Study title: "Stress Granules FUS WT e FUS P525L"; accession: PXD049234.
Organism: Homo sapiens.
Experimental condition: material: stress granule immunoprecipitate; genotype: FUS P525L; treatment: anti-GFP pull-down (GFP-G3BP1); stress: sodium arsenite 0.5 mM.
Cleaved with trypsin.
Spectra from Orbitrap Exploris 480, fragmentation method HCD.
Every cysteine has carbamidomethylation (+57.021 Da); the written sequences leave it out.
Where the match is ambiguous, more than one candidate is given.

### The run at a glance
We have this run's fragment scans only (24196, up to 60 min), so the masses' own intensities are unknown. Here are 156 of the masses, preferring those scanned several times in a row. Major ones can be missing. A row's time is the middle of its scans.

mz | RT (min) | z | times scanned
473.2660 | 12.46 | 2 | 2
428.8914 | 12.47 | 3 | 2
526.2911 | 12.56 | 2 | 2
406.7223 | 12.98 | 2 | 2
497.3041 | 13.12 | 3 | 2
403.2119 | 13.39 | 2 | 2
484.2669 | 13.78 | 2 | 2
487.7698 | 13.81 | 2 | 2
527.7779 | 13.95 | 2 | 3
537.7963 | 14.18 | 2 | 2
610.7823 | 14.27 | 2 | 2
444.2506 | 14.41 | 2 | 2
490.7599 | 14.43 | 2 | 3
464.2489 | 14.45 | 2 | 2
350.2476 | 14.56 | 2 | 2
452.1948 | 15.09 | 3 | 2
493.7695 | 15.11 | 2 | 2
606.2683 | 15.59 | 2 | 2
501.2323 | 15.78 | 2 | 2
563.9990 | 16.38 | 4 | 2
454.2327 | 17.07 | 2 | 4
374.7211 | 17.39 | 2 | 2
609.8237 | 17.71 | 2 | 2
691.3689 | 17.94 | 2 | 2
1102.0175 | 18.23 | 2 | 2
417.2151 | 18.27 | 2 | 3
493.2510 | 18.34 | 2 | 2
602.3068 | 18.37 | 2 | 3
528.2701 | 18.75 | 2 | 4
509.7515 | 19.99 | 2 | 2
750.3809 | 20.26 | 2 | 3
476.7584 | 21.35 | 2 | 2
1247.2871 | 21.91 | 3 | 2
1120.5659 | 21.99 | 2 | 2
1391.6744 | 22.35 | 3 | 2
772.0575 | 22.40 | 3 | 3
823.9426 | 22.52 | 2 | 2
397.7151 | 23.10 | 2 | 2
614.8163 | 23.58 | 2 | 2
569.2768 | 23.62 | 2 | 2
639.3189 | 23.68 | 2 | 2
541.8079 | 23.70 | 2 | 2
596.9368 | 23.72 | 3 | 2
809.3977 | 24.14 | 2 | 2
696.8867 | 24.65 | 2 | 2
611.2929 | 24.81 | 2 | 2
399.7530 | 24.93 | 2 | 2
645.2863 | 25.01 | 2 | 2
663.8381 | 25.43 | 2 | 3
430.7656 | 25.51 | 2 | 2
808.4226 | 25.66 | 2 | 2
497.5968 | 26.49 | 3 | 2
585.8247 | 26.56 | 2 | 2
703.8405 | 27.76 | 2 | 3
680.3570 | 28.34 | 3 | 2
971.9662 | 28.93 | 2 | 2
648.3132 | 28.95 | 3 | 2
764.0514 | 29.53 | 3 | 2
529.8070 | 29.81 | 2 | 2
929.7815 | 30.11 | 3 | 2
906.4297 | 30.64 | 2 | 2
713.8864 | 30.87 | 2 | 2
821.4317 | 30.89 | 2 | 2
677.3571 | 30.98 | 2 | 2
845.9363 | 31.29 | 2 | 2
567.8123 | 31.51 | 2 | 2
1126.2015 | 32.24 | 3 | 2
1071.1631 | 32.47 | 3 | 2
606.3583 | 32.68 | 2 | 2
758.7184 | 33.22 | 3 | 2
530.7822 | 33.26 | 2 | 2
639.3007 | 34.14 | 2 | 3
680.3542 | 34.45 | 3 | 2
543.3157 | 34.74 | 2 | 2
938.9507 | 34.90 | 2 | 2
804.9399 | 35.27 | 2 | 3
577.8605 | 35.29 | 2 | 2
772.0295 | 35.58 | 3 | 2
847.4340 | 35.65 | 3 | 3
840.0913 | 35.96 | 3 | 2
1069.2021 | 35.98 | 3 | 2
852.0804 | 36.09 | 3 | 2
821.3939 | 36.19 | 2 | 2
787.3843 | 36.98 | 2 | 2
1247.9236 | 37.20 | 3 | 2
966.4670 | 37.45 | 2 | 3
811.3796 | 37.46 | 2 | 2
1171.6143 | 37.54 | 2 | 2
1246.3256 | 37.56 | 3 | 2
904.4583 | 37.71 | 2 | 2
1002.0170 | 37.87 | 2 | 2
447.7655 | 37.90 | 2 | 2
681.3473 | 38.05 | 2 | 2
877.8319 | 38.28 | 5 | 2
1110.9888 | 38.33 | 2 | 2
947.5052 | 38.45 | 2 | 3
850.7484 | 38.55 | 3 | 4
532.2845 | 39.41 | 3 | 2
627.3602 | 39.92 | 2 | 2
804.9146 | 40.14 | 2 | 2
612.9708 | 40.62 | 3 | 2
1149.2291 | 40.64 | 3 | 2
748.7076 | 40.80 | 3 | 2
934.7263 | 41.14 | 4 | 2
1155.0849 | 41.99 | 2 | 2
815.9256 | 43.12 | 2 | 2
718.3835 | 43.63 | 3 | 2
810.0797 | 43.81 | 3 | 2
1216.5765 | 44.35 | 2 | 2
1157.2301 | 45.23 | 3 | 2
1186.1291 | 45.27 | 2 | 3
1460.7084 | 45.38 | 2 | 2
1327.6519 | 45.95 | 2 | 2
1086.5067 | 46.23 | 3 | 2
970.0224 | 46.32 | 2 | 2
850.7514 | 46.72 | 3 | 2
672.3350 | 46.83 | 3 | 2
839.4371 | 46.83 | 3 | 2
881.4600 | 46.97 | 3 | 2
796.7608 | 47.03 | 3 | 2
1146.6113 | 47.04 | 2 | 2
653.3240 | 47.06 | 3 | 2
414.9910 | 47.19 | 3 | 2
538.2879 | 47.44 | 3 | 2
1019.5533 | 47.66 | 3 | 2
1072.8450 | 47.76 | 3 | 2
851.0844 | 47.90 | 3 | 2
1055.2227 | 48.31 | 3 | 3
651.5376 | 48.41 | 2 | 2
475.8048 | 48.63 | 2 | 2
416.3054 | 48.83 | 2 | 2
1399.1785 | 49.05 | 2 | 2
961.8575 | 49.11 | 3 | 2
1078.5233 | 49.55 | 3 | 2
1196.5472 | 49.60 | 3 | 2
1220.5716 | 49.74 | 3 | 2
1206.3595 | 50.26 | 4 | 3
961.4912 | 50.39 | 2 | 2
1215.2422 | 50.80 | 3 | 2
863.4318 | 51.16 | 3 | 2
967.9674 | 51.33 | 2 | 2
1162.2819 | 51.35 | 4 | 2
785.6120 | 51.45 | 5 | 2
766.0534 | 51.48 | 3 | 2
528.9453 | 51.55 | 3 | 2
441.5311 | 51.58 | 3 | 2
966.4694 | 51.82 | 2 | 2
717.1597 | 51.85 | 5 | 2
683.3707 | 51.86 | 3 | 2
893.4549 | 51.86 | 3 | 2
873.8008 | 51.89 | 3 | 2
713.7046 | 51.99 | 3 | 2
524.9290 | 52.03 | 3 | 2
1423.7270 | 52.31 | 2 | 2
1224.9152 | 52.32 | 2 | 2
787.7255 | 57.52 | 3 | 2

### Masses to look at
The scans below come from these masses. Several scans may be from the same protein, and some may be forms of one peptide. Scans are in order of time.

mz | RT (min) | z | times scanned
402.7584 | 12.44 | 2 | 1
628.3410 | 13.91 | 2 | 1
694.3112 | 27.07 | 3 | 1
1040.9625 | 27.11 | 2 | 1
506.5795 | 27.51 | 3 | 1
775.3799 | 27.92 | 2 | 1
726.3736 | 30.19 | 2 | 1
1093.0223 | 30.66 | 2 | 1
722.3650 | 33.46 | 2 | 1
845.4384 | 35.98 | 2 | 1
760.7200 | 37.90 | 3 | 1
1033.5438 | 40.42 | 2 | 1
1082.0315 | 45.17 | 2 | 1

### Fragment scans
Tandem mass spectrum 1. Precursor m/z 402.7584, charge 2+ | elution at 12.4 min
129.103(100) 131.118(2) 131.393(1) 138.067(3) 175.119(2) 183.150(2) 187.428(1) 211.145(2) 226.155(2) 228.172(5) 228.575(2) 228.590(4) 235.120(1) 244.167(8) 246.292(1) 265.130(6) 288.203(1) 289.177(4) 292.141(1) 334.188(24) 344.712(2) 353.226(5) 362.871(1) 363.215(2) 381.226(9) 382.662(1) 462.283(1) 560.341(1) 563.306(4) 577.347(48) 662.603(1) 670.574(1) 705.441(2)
Fragment matches: y1-H2O = 129.103; y5 = 577.347; internal PVH = 334.188; y3 = 381.226; y2 = 244.167; b2 = 228.172; y6^2 = 353.226; y5^2 = 289.177; y6-NH3^2 = 344.712; b2-NH3 = 211.145; y6 = 705.441; y3-H2O = 363.215; y2-H2O = 226.155; y4-H2O = 462.283
Peptide call: VKPVHPK
Match probability: 0.90

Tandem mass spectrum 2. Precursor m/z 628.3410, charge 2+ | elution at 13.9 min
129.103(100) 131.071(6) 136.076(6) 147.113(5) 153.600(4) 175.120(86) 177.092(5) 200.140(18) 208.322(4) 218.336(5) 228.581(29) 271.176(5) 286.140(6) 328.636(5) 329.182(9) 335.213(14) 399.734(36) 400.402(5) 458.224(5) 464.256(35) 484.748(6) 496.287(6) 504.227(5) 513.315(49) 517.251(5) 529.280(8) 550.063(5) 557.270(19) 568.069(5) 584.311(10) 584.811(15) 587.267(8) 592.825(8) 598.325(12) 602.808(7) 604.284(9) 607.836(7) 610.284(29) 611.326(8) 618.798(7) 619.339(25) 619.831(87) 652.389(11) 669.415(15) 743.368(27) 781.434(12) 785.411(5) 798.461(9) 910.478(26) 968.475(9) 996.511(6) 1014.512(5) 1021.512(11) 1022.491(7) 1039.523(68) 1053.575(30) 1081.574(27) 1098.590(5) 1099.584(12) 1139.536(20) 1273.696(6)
Fragment matches: prec-NH3^2 = 619.831; y1 = 175.120; y8-NH3 = 1039.523; y4 = 513.315; y6^2 = 399.734; y7^2 = 464.256; a9 = 1053.575; b9 = 1081.574; b6 = 743.368; y7-NH3 = 910.478; prec-H2O^2 = 619.339; b2 = 200.140; y5 = 669.415; y5^2 = 335.213; y6-NH3 = 781.434; y5-NH3 = 652.389; y9-NH3^2 = 584.311; y6 = 798.461; b3 = 329.182; b8 = 968.475; b5 = 587.267; y9^2 = 592.825; b8^2 = 484.748; y4-NH3 = 496.287; b4 = 458.224; y2-NH3 = 271.176
Peptide call: AKEEERPQIR
Match probability: 0.99

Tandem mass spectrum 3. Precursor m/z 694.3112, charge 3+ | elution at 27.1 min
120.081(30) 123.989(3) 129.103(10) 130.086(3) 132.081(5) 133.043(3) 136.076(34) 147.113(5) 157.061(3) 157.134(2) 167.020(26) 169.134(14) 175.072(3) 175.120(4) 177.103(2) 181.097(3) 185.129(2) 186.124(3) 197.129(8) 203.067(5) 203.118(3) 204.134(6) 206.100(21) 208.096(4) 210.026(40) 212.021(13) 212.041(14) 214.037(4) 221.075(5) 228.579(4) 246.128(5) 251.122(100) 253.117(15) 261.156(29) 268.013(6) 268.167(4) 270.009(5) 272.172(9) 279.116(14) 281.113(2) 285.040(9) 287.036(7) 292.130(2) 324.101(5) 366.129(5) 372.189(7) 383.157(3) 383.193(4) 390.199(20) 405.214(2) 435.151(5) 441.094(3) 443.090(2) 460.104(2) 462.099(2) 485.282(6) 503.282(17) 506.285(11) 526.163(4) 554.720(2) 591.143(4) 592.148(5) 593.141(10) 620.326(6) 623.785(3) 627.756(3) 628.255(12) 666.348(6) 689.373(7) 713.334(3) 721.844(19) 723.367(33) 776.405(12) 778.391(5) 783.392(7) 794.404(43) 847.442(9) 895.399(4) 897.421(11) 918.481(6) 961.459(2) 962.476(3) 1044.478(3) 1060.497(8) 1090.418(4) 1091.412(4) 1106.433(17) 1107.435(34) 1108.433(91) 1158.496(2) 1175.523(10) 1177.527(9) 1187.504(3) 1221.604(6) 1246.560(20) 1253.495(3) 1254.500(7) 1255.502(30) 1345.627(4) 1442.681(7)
Fragment matches: immonium Y = 136.076; y10 = 1246.560; y12^2 = 721.844; y4 = 506.285; y9 = 1175.523; y2 = 272.172; y8 = 1060.497; y6 = 783.392; y12 = 1442.681; y5 = 620.326; b3 = 366.129; b2 = 203.067; y13^2 = 778.391; y11 = 1345.627; b4 = 526.163; y1 = 175.120; immonium C(cam) = 133.043; y12-NH3^2 = 713.334; y10^2 = 623.785; a2 = 175.072; y9-NH3 = 1158.496
Peptide call: SDYCLPVADYNYNPHPR
Match probability: 0.99

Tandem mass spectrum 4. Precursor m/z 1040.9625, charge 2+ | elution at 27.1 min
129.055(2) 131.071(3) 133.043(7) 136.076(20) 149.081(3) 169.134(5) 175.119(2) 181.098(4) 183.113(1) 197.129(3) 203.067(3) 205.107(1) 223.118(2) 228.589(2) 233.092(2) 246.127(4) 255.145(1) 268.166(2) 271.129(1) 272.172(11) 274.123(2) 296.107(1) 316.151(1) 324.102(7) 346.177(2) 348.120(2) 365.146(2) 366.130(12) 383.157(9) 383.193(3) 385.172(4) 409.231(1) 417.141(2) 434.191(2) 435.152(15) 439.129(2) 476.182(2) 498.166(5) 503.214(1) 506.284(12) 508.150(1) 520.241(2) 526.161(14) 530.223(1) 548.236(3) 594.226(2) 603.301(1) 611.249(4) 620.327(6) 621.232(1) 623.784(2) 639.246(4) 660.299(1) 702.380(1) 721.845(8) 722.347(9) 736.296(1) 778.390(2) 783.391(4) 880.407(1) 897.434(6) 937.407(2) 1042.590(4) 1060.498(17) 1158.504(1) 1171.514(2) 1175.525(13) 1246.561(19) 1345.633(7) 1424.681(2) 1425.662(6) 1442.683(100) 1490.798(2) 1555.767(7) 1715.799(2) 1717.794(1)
The same neutral mass as scan 3, at another charge and at about the same time. Shared peaks include that scan's y8, y9, y10, y10^2, y11, y12, y12^2 and y13^2.
Fragment matches: y12 = 1442.683; immonium Y = 136.076; y10 = 1246.561; y8 = 1060.498; b4 = 526.161; y9 = 1175.525; b3 = 366.130; y4 = 506.284; y2 = 272.172; y12^2 13C = 722.347; y12^2 = 721.845; y13 = 1555.767; internal YC = 324.102; y11 = 1345.633; immonium C(cam) = 133.043; y7 = 897.434; y5 = 620.327; y12-NH3 = 1425.662; a4 = 498.166; internal PV-CO = 169.134; a5 = 611.249; b5 = 639.246; internal CL-CO = 246.127; y6 = 783.391; internal PVAD = 383.193; internal PV = 197.129; b2 = 203.067; internal CL = 274.123; b3-H2O = 348.120; y13^2 = 778.390; y1 = 175.119; internal DYC = 439.129; internal PVA = 268.166; y12-H2O = 1424.681; y14 = 1715.799; y10^2 = 623.784; b5-H2O = 621.232; y5-NH3 = 603.301; y3 = 409.231; y7-NH3 = 880.407; b6 = 736.296; internal YC-CO = 296.107; y2-NH3 = 255.145; internal PVADYN = 660.299; y9-NH3 = 1158.504; b4-H2O = 508.150
Peptide call: SDYCLPVADYNYNPHPR
Match probability: 0.99

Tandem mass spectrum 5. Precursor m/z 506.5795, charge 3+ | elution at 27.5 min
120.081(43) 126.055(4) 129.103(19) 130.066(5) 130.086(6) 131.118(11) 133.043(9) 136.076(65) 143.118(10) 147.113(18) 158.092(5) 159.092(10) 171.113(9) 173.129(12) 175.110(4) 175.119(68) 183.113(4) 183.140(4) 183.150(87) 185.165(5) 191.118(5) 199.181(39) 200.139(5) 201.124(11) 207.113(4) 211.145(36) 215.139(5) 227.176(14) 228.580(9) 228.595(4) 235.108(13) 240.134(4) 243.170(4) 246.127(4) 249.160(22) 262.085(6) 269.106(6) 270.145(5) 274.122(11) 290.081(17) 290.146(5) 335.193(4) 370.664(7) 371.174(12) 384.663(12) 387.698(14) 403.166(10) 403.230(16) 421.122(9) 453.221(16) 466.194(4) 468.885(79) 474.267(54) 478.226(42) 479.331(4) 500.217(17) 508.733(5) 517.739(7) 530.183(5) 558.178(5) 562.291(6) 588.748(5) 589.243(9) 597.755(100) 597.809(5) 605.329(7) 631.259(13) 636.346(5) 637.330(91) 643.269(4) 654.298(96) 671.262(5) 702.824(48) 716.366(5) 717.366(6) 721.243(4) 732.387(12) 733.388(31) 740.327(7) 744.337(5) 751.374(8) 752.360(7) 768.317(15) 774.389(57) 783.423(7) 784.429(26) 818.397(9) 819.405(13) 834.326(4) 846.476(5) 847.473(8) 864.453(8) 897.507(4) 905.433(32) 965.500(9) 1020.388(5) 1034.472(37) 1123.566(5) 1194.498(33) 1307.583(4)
Fragment matches: y9^2 = 597.755; y10^2 = 654.298; y5 = 637.330; a2 = 183.150; y11^3 = 468.885; y1 = 175.119; immonium Y = 136.076; y6 = 774.389; y4 = 474.267; y11^2 = 702.824; y8 = 1034.472; b2 = 211.145; y9 = 1194.498; y7 = 905.433; internal PLCE = 500.217; internal CE = 290.081; y3 = 403.230; y7^2 = 453.221; internal PLCEMH = 768.317; y6^2 = 387.698; internal PLCEM = 631.259; internal YA = 235.108; internal PLC = 371.174; internal LC = 274.122; internal LCE = 403.166; internal CEM = 421.122; immonium C(cam) = 133.043; y9-NH3^2 = 589.243; y8^2 = 517.739; internal MH = 269.106; internal CE-CO = 262.085; y8-H2O^2 = 508.733; internal CEMH = 558.178; y2 = 290.146; y9-H2O^2 = 588.748; y1-NH3 = 158.092; b6 = 744.337; y10 = 1307.583; internal YA-CO = 207.113; internal LC-CO = 246.127
Peptide call: LPLCEMHYALDR
Match probability: 0.99

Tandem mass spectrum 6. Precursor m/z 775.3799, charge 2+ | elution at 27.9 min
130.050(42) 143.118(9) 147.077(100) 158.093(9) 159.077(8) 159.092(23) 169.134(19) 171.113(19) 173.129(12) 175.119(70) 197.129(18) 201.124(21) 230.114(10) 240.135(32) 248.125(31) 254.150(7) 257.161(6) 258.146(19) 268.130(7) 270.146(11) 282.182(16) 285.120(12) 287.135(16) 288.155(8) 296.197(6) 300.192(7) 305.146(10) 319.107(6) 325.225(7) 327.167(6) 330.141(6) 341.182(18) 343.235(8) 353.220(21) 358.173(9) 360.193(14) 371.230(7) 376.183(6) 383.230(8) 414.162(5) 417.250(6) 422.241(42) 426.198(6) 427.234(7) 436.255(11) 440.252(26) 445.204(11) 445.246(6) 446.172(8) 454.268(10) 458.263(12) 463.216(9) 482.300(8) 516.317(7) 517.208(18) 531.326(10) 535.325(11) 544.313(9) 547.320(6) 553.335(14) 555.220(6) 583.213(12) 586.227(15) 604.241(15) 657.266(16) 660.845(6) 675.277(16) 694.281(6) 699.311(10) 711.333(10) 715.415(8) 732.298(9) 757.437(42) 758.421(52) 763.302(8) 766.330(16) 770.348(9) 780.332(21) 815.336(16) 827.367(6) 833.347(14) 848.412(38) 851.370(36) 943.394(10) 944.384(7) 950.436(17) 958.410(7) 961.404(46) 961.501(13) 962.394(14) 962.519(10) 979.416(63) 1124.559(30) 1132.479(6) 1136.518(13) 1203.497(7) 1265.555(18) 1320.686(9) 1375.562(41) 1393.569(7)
Fragment matches: y1 = 147.077; y10 = 979.416; y10-H2O = 961.404; y1-NH3 = 130.050; b3-H2O = 240.135; y2 = 248.125; b5-H2O = 440.252; b4-H2O = 353.220; b2 = 171.113; b3 = 258.146; internal PTSCA = 517.208; y3-H2O = 287.135; internal PTSCAS = 604.241; y10-NH3 = 962.394; b6-H2O = 553.335; b5 = 458.263; internal SIS-H2O = 270.146; y5-H2O = 445.204; y3 = 305.146; y2-H2O = 230.114; y4-H2O = 358.173; a2 = 143.118; y5 = 463.216; internal PTSC = 446.172; y8-H2O = 763.302; internal SIS = 288.155; a4 = 343.235; b4 = 371.230; y4 = 376.183; y7 = 694.281; internal SCA = 319.107
Peptide call: VASISLPTSCASAGTQ
Match probability: 0.99

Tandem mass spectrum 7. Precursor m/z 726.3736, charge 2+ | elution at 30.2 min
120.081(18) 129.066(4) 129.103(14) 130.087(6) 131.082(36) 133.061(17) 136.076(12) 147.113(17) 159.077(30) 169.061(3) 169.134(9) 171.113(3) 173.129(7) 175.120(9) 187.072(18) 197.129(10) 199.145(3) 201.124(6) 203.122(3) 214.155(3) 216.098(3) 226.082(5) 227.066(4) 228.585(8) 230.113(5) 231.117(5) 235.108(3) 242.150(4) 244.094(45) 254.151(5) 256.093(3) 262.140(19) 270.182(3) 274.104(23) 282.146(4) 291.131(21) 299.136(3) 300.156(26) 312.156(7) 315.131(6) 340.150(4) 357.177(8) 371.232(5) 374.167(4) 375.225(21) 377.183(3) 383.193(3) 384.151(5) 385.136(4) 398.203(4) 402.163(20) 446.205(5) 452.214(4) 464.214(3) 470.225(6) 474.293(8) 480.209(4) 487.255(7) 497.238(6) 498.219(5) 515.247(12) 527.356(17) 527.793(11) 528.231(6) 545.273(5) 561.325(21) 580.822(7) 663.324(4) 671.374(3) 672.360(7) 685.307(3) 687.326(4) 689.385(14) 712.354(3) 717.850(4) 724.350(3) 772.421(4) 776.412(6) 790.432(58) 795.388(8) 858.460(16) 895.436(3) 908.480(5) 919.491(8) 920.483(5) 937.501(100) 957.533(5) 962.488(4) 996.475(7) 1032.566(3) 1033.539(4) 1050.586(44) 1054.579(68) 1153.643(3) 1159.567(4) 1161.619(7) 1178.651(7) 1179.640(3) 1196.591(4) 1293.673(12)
Fragment matches: y8 = 937.501; y7 = 790.432; internal DQ = 244.094; y9 = 1050.586; a2 = 131.082; b2 = 159.077; b3 = 274.104; y3 = 375.225; y5 = 561.325; b4 = 402.163; y2 = 262.140; internal AD = 187.072; immonium F = 120.081; y1 = 147.113; y1-H2O = 129.103; y6 = 689.385; b5 = 515.247; y11 = 1293.673; y8-H2O = 919.491; y4 = 474.293; internal DQL = 357.177; y10-H2O^2 = 580.822; y6-NH3 = 672.360; y10 = 1178.651; a5 = 487.255; y10-NH3 = 1161.619; y1-NH3 = 130.087; b5-H2O = 497.238; internal ADQ = 315.131; y8-NH3 = 920.483; internal TQ = 230.113; b4-H2O = 384.151; b5-NH3 = 498.219; internal QL = 242.150; b4-NH3 = 385.136; a4 = 374.167; y7-H2O = 772.421; b3-H2O = 256.093; internal QL-CO = 214.155; internal FTQS = 464.214; y9-H2O = 1032.566; y6-H2O = 671.374; internal FTQ = 377.183; internal QS = 216.098
Peptide call: SADQLFTQSVLDK
Match probability: 0.99

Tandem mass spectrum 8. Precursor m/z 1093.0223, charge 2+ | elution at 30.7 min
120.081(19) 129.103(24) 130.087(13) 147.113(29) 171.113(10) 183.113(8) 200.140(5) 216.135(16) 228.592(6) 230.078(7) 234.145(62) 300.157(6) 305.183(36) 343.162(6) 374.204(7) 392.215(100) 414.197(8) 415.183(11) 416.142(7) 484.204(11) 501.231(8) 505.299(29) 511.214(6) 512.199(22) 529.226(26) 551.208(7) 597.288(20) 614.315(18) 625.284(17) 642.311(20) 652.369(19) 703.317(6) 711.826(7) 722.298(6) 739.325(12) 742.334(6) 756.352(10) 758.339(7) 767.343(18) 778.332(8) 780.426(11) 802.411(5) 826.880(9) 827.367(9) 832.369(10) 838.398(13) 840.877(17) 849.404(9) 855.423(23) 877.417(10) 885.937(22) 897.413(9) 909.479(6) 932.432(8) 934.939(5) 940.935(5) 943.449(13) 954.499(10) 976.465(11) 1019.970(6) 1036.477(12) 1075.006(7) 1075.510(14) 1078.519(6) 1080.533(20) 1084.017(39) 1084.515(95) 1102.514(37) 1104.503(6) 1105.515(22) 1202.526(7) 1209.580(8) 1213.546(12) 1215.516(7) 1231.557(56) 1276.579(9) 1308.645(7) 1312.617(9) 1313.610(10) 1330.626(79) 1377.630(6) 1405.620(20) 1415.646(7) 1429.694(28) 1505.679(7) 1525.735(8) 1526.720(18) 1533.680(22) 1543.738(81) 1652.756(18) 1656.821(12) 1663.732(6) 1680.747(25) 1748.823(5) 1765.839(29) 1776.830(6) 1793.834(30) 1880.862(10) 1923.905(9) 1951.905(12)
Fragment matches: y4 = 392.215; prec-NH3^2 = 1084.515; y14 = 1543.738; y12 = 1330.626; y2 = 234.145; y11 = 1231.557; prec-H2O^2 = 1084.017; y3 = 305.183; b16 = 1793.834; a16 = 1765.839; y5 = 505.299; y1 = 147.113; y13 = 1429.694; b5 = 529.226; b15 = 1680.747; y1-H2O = 129.103; b8 = 855.423; b5-NH3 = 512.199; b10 = 1105.515; y16^2 = 885.937; b14 = 1533.680; b13 = 1405.620; y10 = 1080.533; b6 = 642.311; y6 = 652.369; immonium F = 120.081; a6 = 614.315; y14-NH3 = 1526.720; a15 = 1652.756; b6-NH3 = 625.284; y2-H2O = 216.135; b8-NH3 = 838.398; y1-NH3 = 130.087; y17^2 = 943.449; b7-NH3 = 739.325; y11-H2O = 1213.546; b18 = 1951.905; y19^2 = 1036.477; y15 = 1656.821; b4 = 415.183; y7 = 780.426; b7 = 756.352; b17 = 1880.862; y12-NH3 = 1313.610; b2 = 171.113; y16-NH3^2 = 877.417; b9 = 954.499; a18 = 1923.905; b12 = 1276.579; y12-H2O = 1312.617; y14-H2O = 1525.735; a5 = 501.231; internal GEDN = 416.142; y4-H2O = 374.204; internal DN = 230.078; a14 = 1505.679; b3 = 300.157; internal DNI = 343.162; b15-NH3 = 1663.732; b5-H2O = 511.214; a13 = 1377.630; y17-NH3^2 = 934.939
Peptide call: LGEDNINVVEGNEQFISASK + a sodium ion in place of a proton (+21.982 Da) (site open)
Match probability: 0.90

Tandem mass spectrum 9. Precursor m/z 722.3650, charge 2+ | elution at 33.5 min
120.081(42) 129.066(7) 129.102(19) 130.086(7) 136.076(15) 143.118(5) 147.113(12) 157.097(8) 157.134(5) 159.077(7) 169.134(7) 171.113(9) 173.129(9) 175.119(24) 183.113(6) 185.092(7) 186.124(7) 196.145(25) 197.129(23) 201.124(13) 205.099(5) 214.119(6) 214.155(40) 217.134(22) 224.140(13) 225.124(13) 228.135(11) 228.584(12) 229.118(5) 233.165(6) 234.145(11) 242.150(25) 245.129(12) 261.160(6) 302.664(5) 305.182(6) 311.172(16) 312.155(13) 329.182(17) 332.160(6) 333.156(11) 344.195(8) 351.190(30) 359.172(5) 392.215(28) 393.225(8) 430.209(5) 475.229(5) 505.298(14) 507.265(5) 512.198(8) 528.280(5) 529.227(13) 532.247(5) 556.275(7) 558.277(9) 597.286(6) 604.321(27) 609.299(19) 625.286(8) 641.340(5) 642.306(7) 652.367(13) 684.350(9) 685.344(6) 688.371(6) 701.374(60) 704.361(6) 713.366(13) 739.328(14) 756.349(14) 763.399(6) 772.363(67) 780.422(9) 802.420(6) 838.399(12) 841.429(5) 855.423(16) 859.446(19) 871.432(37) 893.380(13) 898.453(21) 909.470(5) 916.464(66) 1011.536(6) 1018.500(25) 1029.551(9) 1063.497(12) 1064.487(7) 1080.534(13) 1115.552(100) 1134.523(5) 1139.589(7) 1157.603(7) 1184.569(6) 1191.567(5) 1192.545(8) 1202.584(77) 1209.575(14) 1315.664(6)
Fragment matches: y9 = 1115.552; y10 = 1202.584; y6 = 772.363; immonium F = 120.081; a2 = 214.155; y7 = 871.432; y8 = 1018.500; b2 = 242.150; y1 = 175.119; internal PF-CO = 217.134; y5 = 609.299; b3 = 329.182; b3-H2O = 311.172; immonium Y = 136.076; b2-NH3 = 225.124; b3-NH3 = 312.155; prec-H2O^2 = 713.366; internal LS = 201.124; b2-H2O = 224.140; internal PF = 245.129; y9^2 = 558.277; internal LS-CO = 173.129; internal PFV = 344.195; y3 = 393.225; internal SP-CO = 157.097; internal SP = 185.092; b5-NH3 = 556.275; y10-H2O = 1184.569; internal SPF = 332.160; internal LS-H2O = 183.113; y11 = 1315.664
Peptide call: QLSPFVYSEFAR
Match probability: 0.99

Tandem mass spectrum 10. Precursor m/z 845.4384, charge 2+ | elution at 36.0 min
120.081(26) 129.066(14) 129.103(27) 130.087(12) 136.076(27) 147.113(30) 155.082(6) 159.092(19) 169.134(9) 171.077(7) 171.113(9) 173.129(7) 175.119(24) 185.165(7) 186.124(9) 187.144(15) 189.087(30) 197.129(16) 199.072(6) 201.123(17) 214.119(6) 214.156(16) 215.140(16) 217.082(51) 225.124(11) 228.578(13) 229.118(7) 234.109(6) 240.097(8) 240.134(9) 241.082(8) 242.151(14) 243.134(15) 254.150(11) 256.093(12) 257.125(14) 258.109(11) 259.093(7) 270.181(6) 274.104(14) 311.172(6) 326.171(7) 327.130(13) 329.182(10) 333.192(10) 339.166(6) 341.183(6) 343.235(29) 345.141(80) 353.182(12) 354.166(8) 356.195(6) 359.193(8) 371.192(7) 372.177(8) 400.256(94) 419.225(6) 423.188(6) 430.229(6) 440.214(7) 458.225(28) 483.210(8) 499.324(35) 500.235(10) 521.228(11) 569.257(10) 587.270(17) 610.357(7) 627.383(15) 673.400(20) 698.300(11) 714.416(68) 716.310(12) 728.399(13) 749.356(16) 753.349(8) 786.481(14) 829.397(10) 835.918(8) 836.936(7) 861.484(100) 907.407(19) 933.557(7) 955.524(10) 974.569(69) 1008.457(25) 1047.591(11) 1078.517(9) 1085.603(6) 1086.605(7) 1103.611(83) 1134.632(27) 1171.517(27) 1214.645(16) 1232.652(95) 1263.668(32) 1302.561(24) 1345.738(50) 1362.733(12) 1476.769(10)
Fragment matches: y8 = 861.484; y11 = 1232.652; y4 = 400.256; y10 = 1103.611; b3 = 345.141; y9 = 974.569; y7 = 714.416; b2 = 217.082; y12 = 1345.738; y5 = 499.324; a2 = 189.087; y1 = 147.113; y3 = 343.235; b4 = 458.225; y1-H2O = 129.103; immonium F = 120.081; b5 = 587.270; internal QL-CO = 214.156; y11-H2O = 1214.645; internal LE-CO = 215.140; internal PV = 197.129; internal LE = 243.134; y6 = 627.383; internal QL = 242.151; y13-H2O^2 = 728.399; b3-H2O = 327.130; internal EQL-H2O = 353.182; b6 = 716.310; y1-NH3 = 130.087; internal VGP = 254.150; internal LE-H2O = 225.124; internal EQ = 258.109; b6-H2O = 698.300; b5-H2O = 569.257; b7 = 829.397; internal EQLE = 500.235; internal PV-CO = 169.134; internal LEE = 372.177; internal EQ-H2O = 240.097; internal LEE-H2O = 354.166; internal EE-H2O = 241.082; internal EE = 259.093; y6-NH3 = 610.357; internal EQL = 371.192; b4-H2O = 440.214; y10-H2O 13C = 1086.605; a4 = 430.229; internal GP = 155.082; y10-H2O = 1085.603; b2-H2O = 199.072
Peptide call: SEQLEELFSQVGPVK
Match probability: 0.99

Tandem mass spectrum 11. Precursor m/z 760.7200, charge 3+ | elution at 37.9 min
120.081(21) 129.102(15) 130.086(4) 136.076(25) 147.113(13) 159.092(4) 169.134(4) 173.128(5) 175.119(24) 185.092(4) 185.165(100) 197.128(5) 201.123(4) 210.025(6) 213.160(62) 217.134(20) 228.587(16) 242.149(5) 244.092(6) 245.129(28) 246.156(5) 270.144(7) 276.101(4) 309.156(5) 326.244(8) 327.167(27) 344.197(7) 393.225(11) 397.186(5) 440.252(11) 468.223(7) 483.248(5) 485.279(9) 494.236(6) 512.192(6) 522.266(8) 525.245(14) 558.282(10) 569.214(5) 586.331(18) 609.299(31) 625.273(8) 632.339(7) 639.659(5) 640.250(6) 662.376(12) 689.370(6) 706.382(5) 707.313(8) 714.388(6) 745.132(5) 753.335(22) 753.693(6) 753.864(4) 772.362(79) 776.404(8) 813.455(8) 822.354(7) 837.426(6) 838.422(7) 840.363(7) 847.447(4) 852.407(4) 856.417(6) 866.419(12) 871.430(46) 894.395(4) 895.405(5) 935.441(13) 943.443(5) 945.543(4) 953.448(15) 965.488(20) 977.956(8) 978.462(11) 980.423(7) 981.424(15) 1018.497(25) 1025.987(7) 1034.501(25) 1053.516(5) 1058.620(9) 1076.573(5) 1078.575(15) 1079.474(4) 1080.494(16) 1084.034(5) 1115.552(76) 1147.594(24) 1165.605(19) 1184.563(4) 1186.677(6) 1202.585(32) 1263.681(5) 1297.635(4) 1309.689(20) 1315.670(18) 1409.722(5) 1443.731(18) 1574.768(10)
Compared with scan 9, the neutral mass is about 836.42 Da heavier. Shared peaks include that scan's y5, y6, y7, y8, y9, y9^2, y10 and y11. Shifted by that mass: that scan's b2 to 1078.575 (b10 here), b3 to 1165.605 (b11 here).
Fragment matches: a2 = 185.165; y6 = 772.362; y9 = 1115.552; b2 = 213.160; y7 = 871.430; y10 = 1202.585; y5 = 609.299; internal PF = 245.129; y8 = 1018.497; immonium Y = 136.076; y18^2 = 1034.501; y1 = 175.119; b11-H2O = 1147.594; immonium F = 120.081; b9 = 965.488; internal PF-CO = 217.134; b11 = 1165.605; y11 = 1315.670; y12 = 1443.731; b10 = 1078.575; y3 = 393.225; y17^2 13C = 978.462; y13 = 1574.768; y9^2 = 558.282; y17^2 = 977.956; b3 = 326.244; y4 = 522.266; internal PFV = 344.197; y18-NH3^2 = 1025.987; b8 13C = 838.422; internal DHMQ = 512.192; b8 = 837.426; internal AGD = 244.092; y14^2 = 856.417; internal LS-CO = 173.128; internal QL = 242.149; b9^2 = 483.248; y2 = 246.156; y19^2 = 1084.034; b7 = 706.382; b19^2 = 1053.516; b13 = 1409.722; y10-H2O = 1184.563; internal SP = 185.092; internal LS = 201.123
Peptide call: IVLAGDHMQLSPFVYSEFAR
Match probability: 0.99

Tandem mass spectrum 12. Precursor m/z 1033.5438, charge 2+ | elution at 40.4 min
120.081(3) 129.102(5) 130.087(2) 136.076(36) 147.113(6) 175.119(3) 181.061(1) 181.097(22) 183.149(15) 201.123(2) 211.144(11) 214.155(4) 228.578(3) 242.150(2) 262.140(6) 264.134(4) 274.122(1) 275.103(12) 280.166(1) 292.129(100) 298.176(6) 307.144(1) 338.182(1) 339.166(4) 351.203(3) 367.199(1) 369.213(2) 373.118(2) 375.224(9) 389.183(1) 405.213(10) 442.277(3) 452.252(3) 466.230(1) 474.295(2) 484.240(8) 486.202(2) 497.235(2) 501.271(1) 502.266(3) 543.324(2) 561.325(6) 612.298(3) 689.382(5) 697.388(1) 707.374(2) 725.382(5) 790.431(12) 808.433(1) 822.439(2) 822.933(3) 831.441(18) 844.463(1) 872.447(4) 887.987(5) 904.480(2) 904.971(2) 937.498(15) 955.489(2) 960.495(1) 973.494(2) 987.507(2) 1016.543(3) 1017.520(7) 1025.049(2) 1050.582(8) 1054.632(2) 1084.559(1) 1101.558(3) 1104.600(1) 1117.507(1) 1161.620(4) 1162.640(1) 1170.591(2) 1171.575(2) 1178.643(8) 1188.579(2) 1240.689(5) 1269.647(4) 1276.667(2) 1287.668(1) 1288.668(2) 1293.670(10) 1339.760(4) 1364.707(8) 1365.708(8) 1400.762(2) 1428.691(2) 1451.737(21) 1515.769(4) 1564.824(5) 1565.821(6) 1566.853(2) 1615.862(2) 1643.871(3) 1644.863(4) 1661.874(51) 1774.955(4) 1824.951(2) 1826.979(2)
Relative to scan 7, this peptide measures about 614.34 Da heavier. The peaks in common include that scan's y4, y5, y6, y7, y8, y9, y10 and y11.
Fragment matches: b2 = 292.129; y15 = 1661.874; immonium Y = 136.076; y13 = 1451.737; y15^2 = 831.441; internal IP-CO = 183.149; y8 = 937.498; b2-NH3 = 275.103; y7 = 790.431; internal IP = 211.144; b3 = 405.213; y11 = 1293.670; y3 = 375.224; y9 = 1050.582; y10 = 1178.643; y12 13C = 1365.708; internal PLSAD = 484.240; y12 = 1364.707; internal PLS = 298.176; y1 = 147.113; y2 = 262.140; y5 = 561.325; y14 13C = 1565.821; y14 = 1564.824; y6 = 689.382; y1-H2O = 129.102; y16^2 = 887.987; internal QI-CO = 214.155; y16 = 1774.955; y10-NH3 = 1161.620; y15-NH3 = 1644.863; a2 = 264.134; internal PLSADQ = 612.298; y15-H2O = 1643.871; y15-NH3^2 = 822.933; immonium F = 120.081; b4 = 502.266; internal PLSA = 369.213; y1-NH3 = 130.087; y4 = 474.295; internal QI = 242.150; y15-H2O^2 = 822.439; internal LS = 201.123; b11 = 1276.667; b2-H2O = 274.122; internal PLS-H2O = 280.166
Peptide call: YQIPLSADQLFTQSVLDK
Match probability: 0.99

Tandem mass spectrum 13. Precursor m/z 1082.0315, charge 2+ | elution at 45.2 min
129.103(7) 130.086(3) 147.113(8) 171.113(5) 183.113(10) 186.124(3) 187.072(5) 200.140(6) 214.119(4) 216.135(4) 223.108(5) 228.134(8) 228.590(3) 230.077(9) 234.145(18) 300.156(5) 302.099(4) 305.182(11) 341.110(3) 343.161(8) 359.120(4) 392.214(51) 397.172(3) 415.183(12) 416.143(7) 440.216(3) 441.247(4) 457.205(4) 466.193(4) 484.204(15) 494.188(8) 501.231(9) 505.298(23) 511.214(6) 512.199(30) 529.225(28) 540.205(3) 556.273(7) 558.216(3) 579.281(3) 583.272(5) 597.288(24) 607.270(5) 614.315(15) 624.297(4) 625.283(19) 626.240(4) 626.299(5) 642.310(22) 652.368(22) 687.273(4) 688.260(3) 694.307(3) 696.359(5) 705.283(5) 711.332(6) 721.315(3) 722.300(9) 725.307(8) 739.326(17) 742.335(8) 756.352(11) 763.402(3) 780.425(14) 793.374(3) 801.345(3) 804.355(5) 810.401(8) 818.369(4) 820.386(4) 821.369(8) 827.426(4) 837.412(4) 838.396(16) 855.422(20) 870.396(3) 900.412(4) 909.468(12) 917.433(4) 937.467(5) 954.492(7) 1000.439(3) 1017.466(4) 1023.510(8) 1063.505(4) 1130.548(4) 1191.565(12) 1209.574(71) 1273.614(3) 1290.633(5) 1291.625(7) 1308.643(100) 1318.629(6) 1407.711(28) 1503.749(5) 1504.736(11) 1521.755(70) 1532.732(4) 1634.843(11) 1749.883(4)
Compared with scan 8, this peptide measures about 21.98 Da lighter. Shared peaks include scan 8's b9, y1, y2, y3, y4, y5, y6 and y7. Shifted by that mass: that scan's y11 to 1209.574, y12 to 1308.643, y13 to 1407.711, y14 to 1521.755, y15 to 1634.843.
Fragment matches: y12 = 1308.643; y11 = 1209.574; y14 = 1521.755; y4 = 392.214; b5-NH3 = 512.199; y13 = 1407.711; b5 = 529.225; y5 = 505.298; b6 = 642.310; y6 = 652.368; b8 = 855.422; b6-NH3 = 625.283; y2 = 234.145; b7-NH3 = 739.326; b8-NH3 = 838.396; a6 = 614.315; y7 = 780.425; y11-H2O = 1191.565; y8 = 909.468; b4 = 415.183; b7 = 756.352; y3 = 305.182; y14-NH3 = 1504.736; y15 = 1634.843; a5 = 501.231; internal DN = 230.077; y9 = 1023.510; internal DNI = 343.161; y1 = 147.113; internal NI = 228.134; internal GEDN = 416.143; b9 = 954.492; y1-H2O = 129.103; y12-NH3 = 1291.625; internal NI-CO = 200.140; b5-H2O = 511.214; b2 = 171.113; y14-H2O = 1503.749; y12-H2O = 1290.633; b9-NH3 = 937.467; b3 = 300.156; internal GE = 187.072; internal GED = 302.099; a8 = 827.426; internal EDN = 359.120; b8-H2O = 837.412; internal DNIN = 457.205; b6-H2O = 624.297; internal NINV = 441.247; y2-H2O = 216.135; y10-NH3 = 1063.505; internal NV = 214.119; internal EDN-H2O = 341.110; y1-NH3 = 130.086; y7-NH3 = 763.402; b4-H2O = 397.172; internal NV-CO = 186.124
Peptide call: LGEDNINVVEGNEQFISASK
Match probability: 0.99

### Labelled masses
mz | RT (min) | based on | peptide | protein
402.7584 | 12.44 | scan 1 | VKPVHPK | RBM28
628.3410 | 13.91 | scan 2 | AKEEERPQIR | MYO5A
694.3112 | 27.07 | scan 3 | SDYCLPVADYNYNPHPR | SYNPO2
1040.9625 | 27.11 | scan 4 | SDYCLPVADYNYNPHPR | SYNPO2
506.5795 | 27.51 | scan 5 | LPLCEMHYALDR | HELZ
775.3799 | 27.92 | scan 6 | VASISLPTSCASAGTQ | PRSS1 of Bos taurus, a contaminant
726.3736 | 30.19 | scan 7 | SADQLFTQSVLDK | HELZ
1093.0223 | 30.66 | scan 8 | LGEDNINVVEGNEQFISASK plus a sodium ion in place of a proton (+21.982 Da), site not determined | PRSS1 of Bos taurus, a contaminant
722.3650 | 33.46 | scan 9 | QLSPFVYSEFAR | HELZ
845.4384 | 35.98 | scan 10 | SEQLEELFSQVGPVK | RBM28
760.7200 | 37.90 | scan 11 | IVLAGDHMQLSPFVYSEFAR | HELZ
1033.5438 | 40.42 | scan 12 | YQIPLSADQLFTQSVLDK | HELZ
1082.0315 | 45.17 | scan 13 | LGEDNINVVEGNEQFISASK | PRSS1 of Bos taurus, a contaminant

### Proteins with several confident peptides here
- Scans 1 and 10: 2 peptides of RNA-binding protein 28 (RBM28, Q9NW13). These scans cover residues 17-31 and 689-695 of its 759 residues.
- Scans 5, 7, 9, 11 and 12: 5 peptides of Probable helicase with zinc finger domain (HELZ, P42694). These scans cover residues 432-449, 598-609 and 817-836 of its 1942 residues.
- Scans 6, 8 and 13: 2 peptides of Serine protease 1 (PRSS1, P00760, Bos taurus), a common contaminant. These scans cover residues 73-92 and 123-138 of its 246 residues.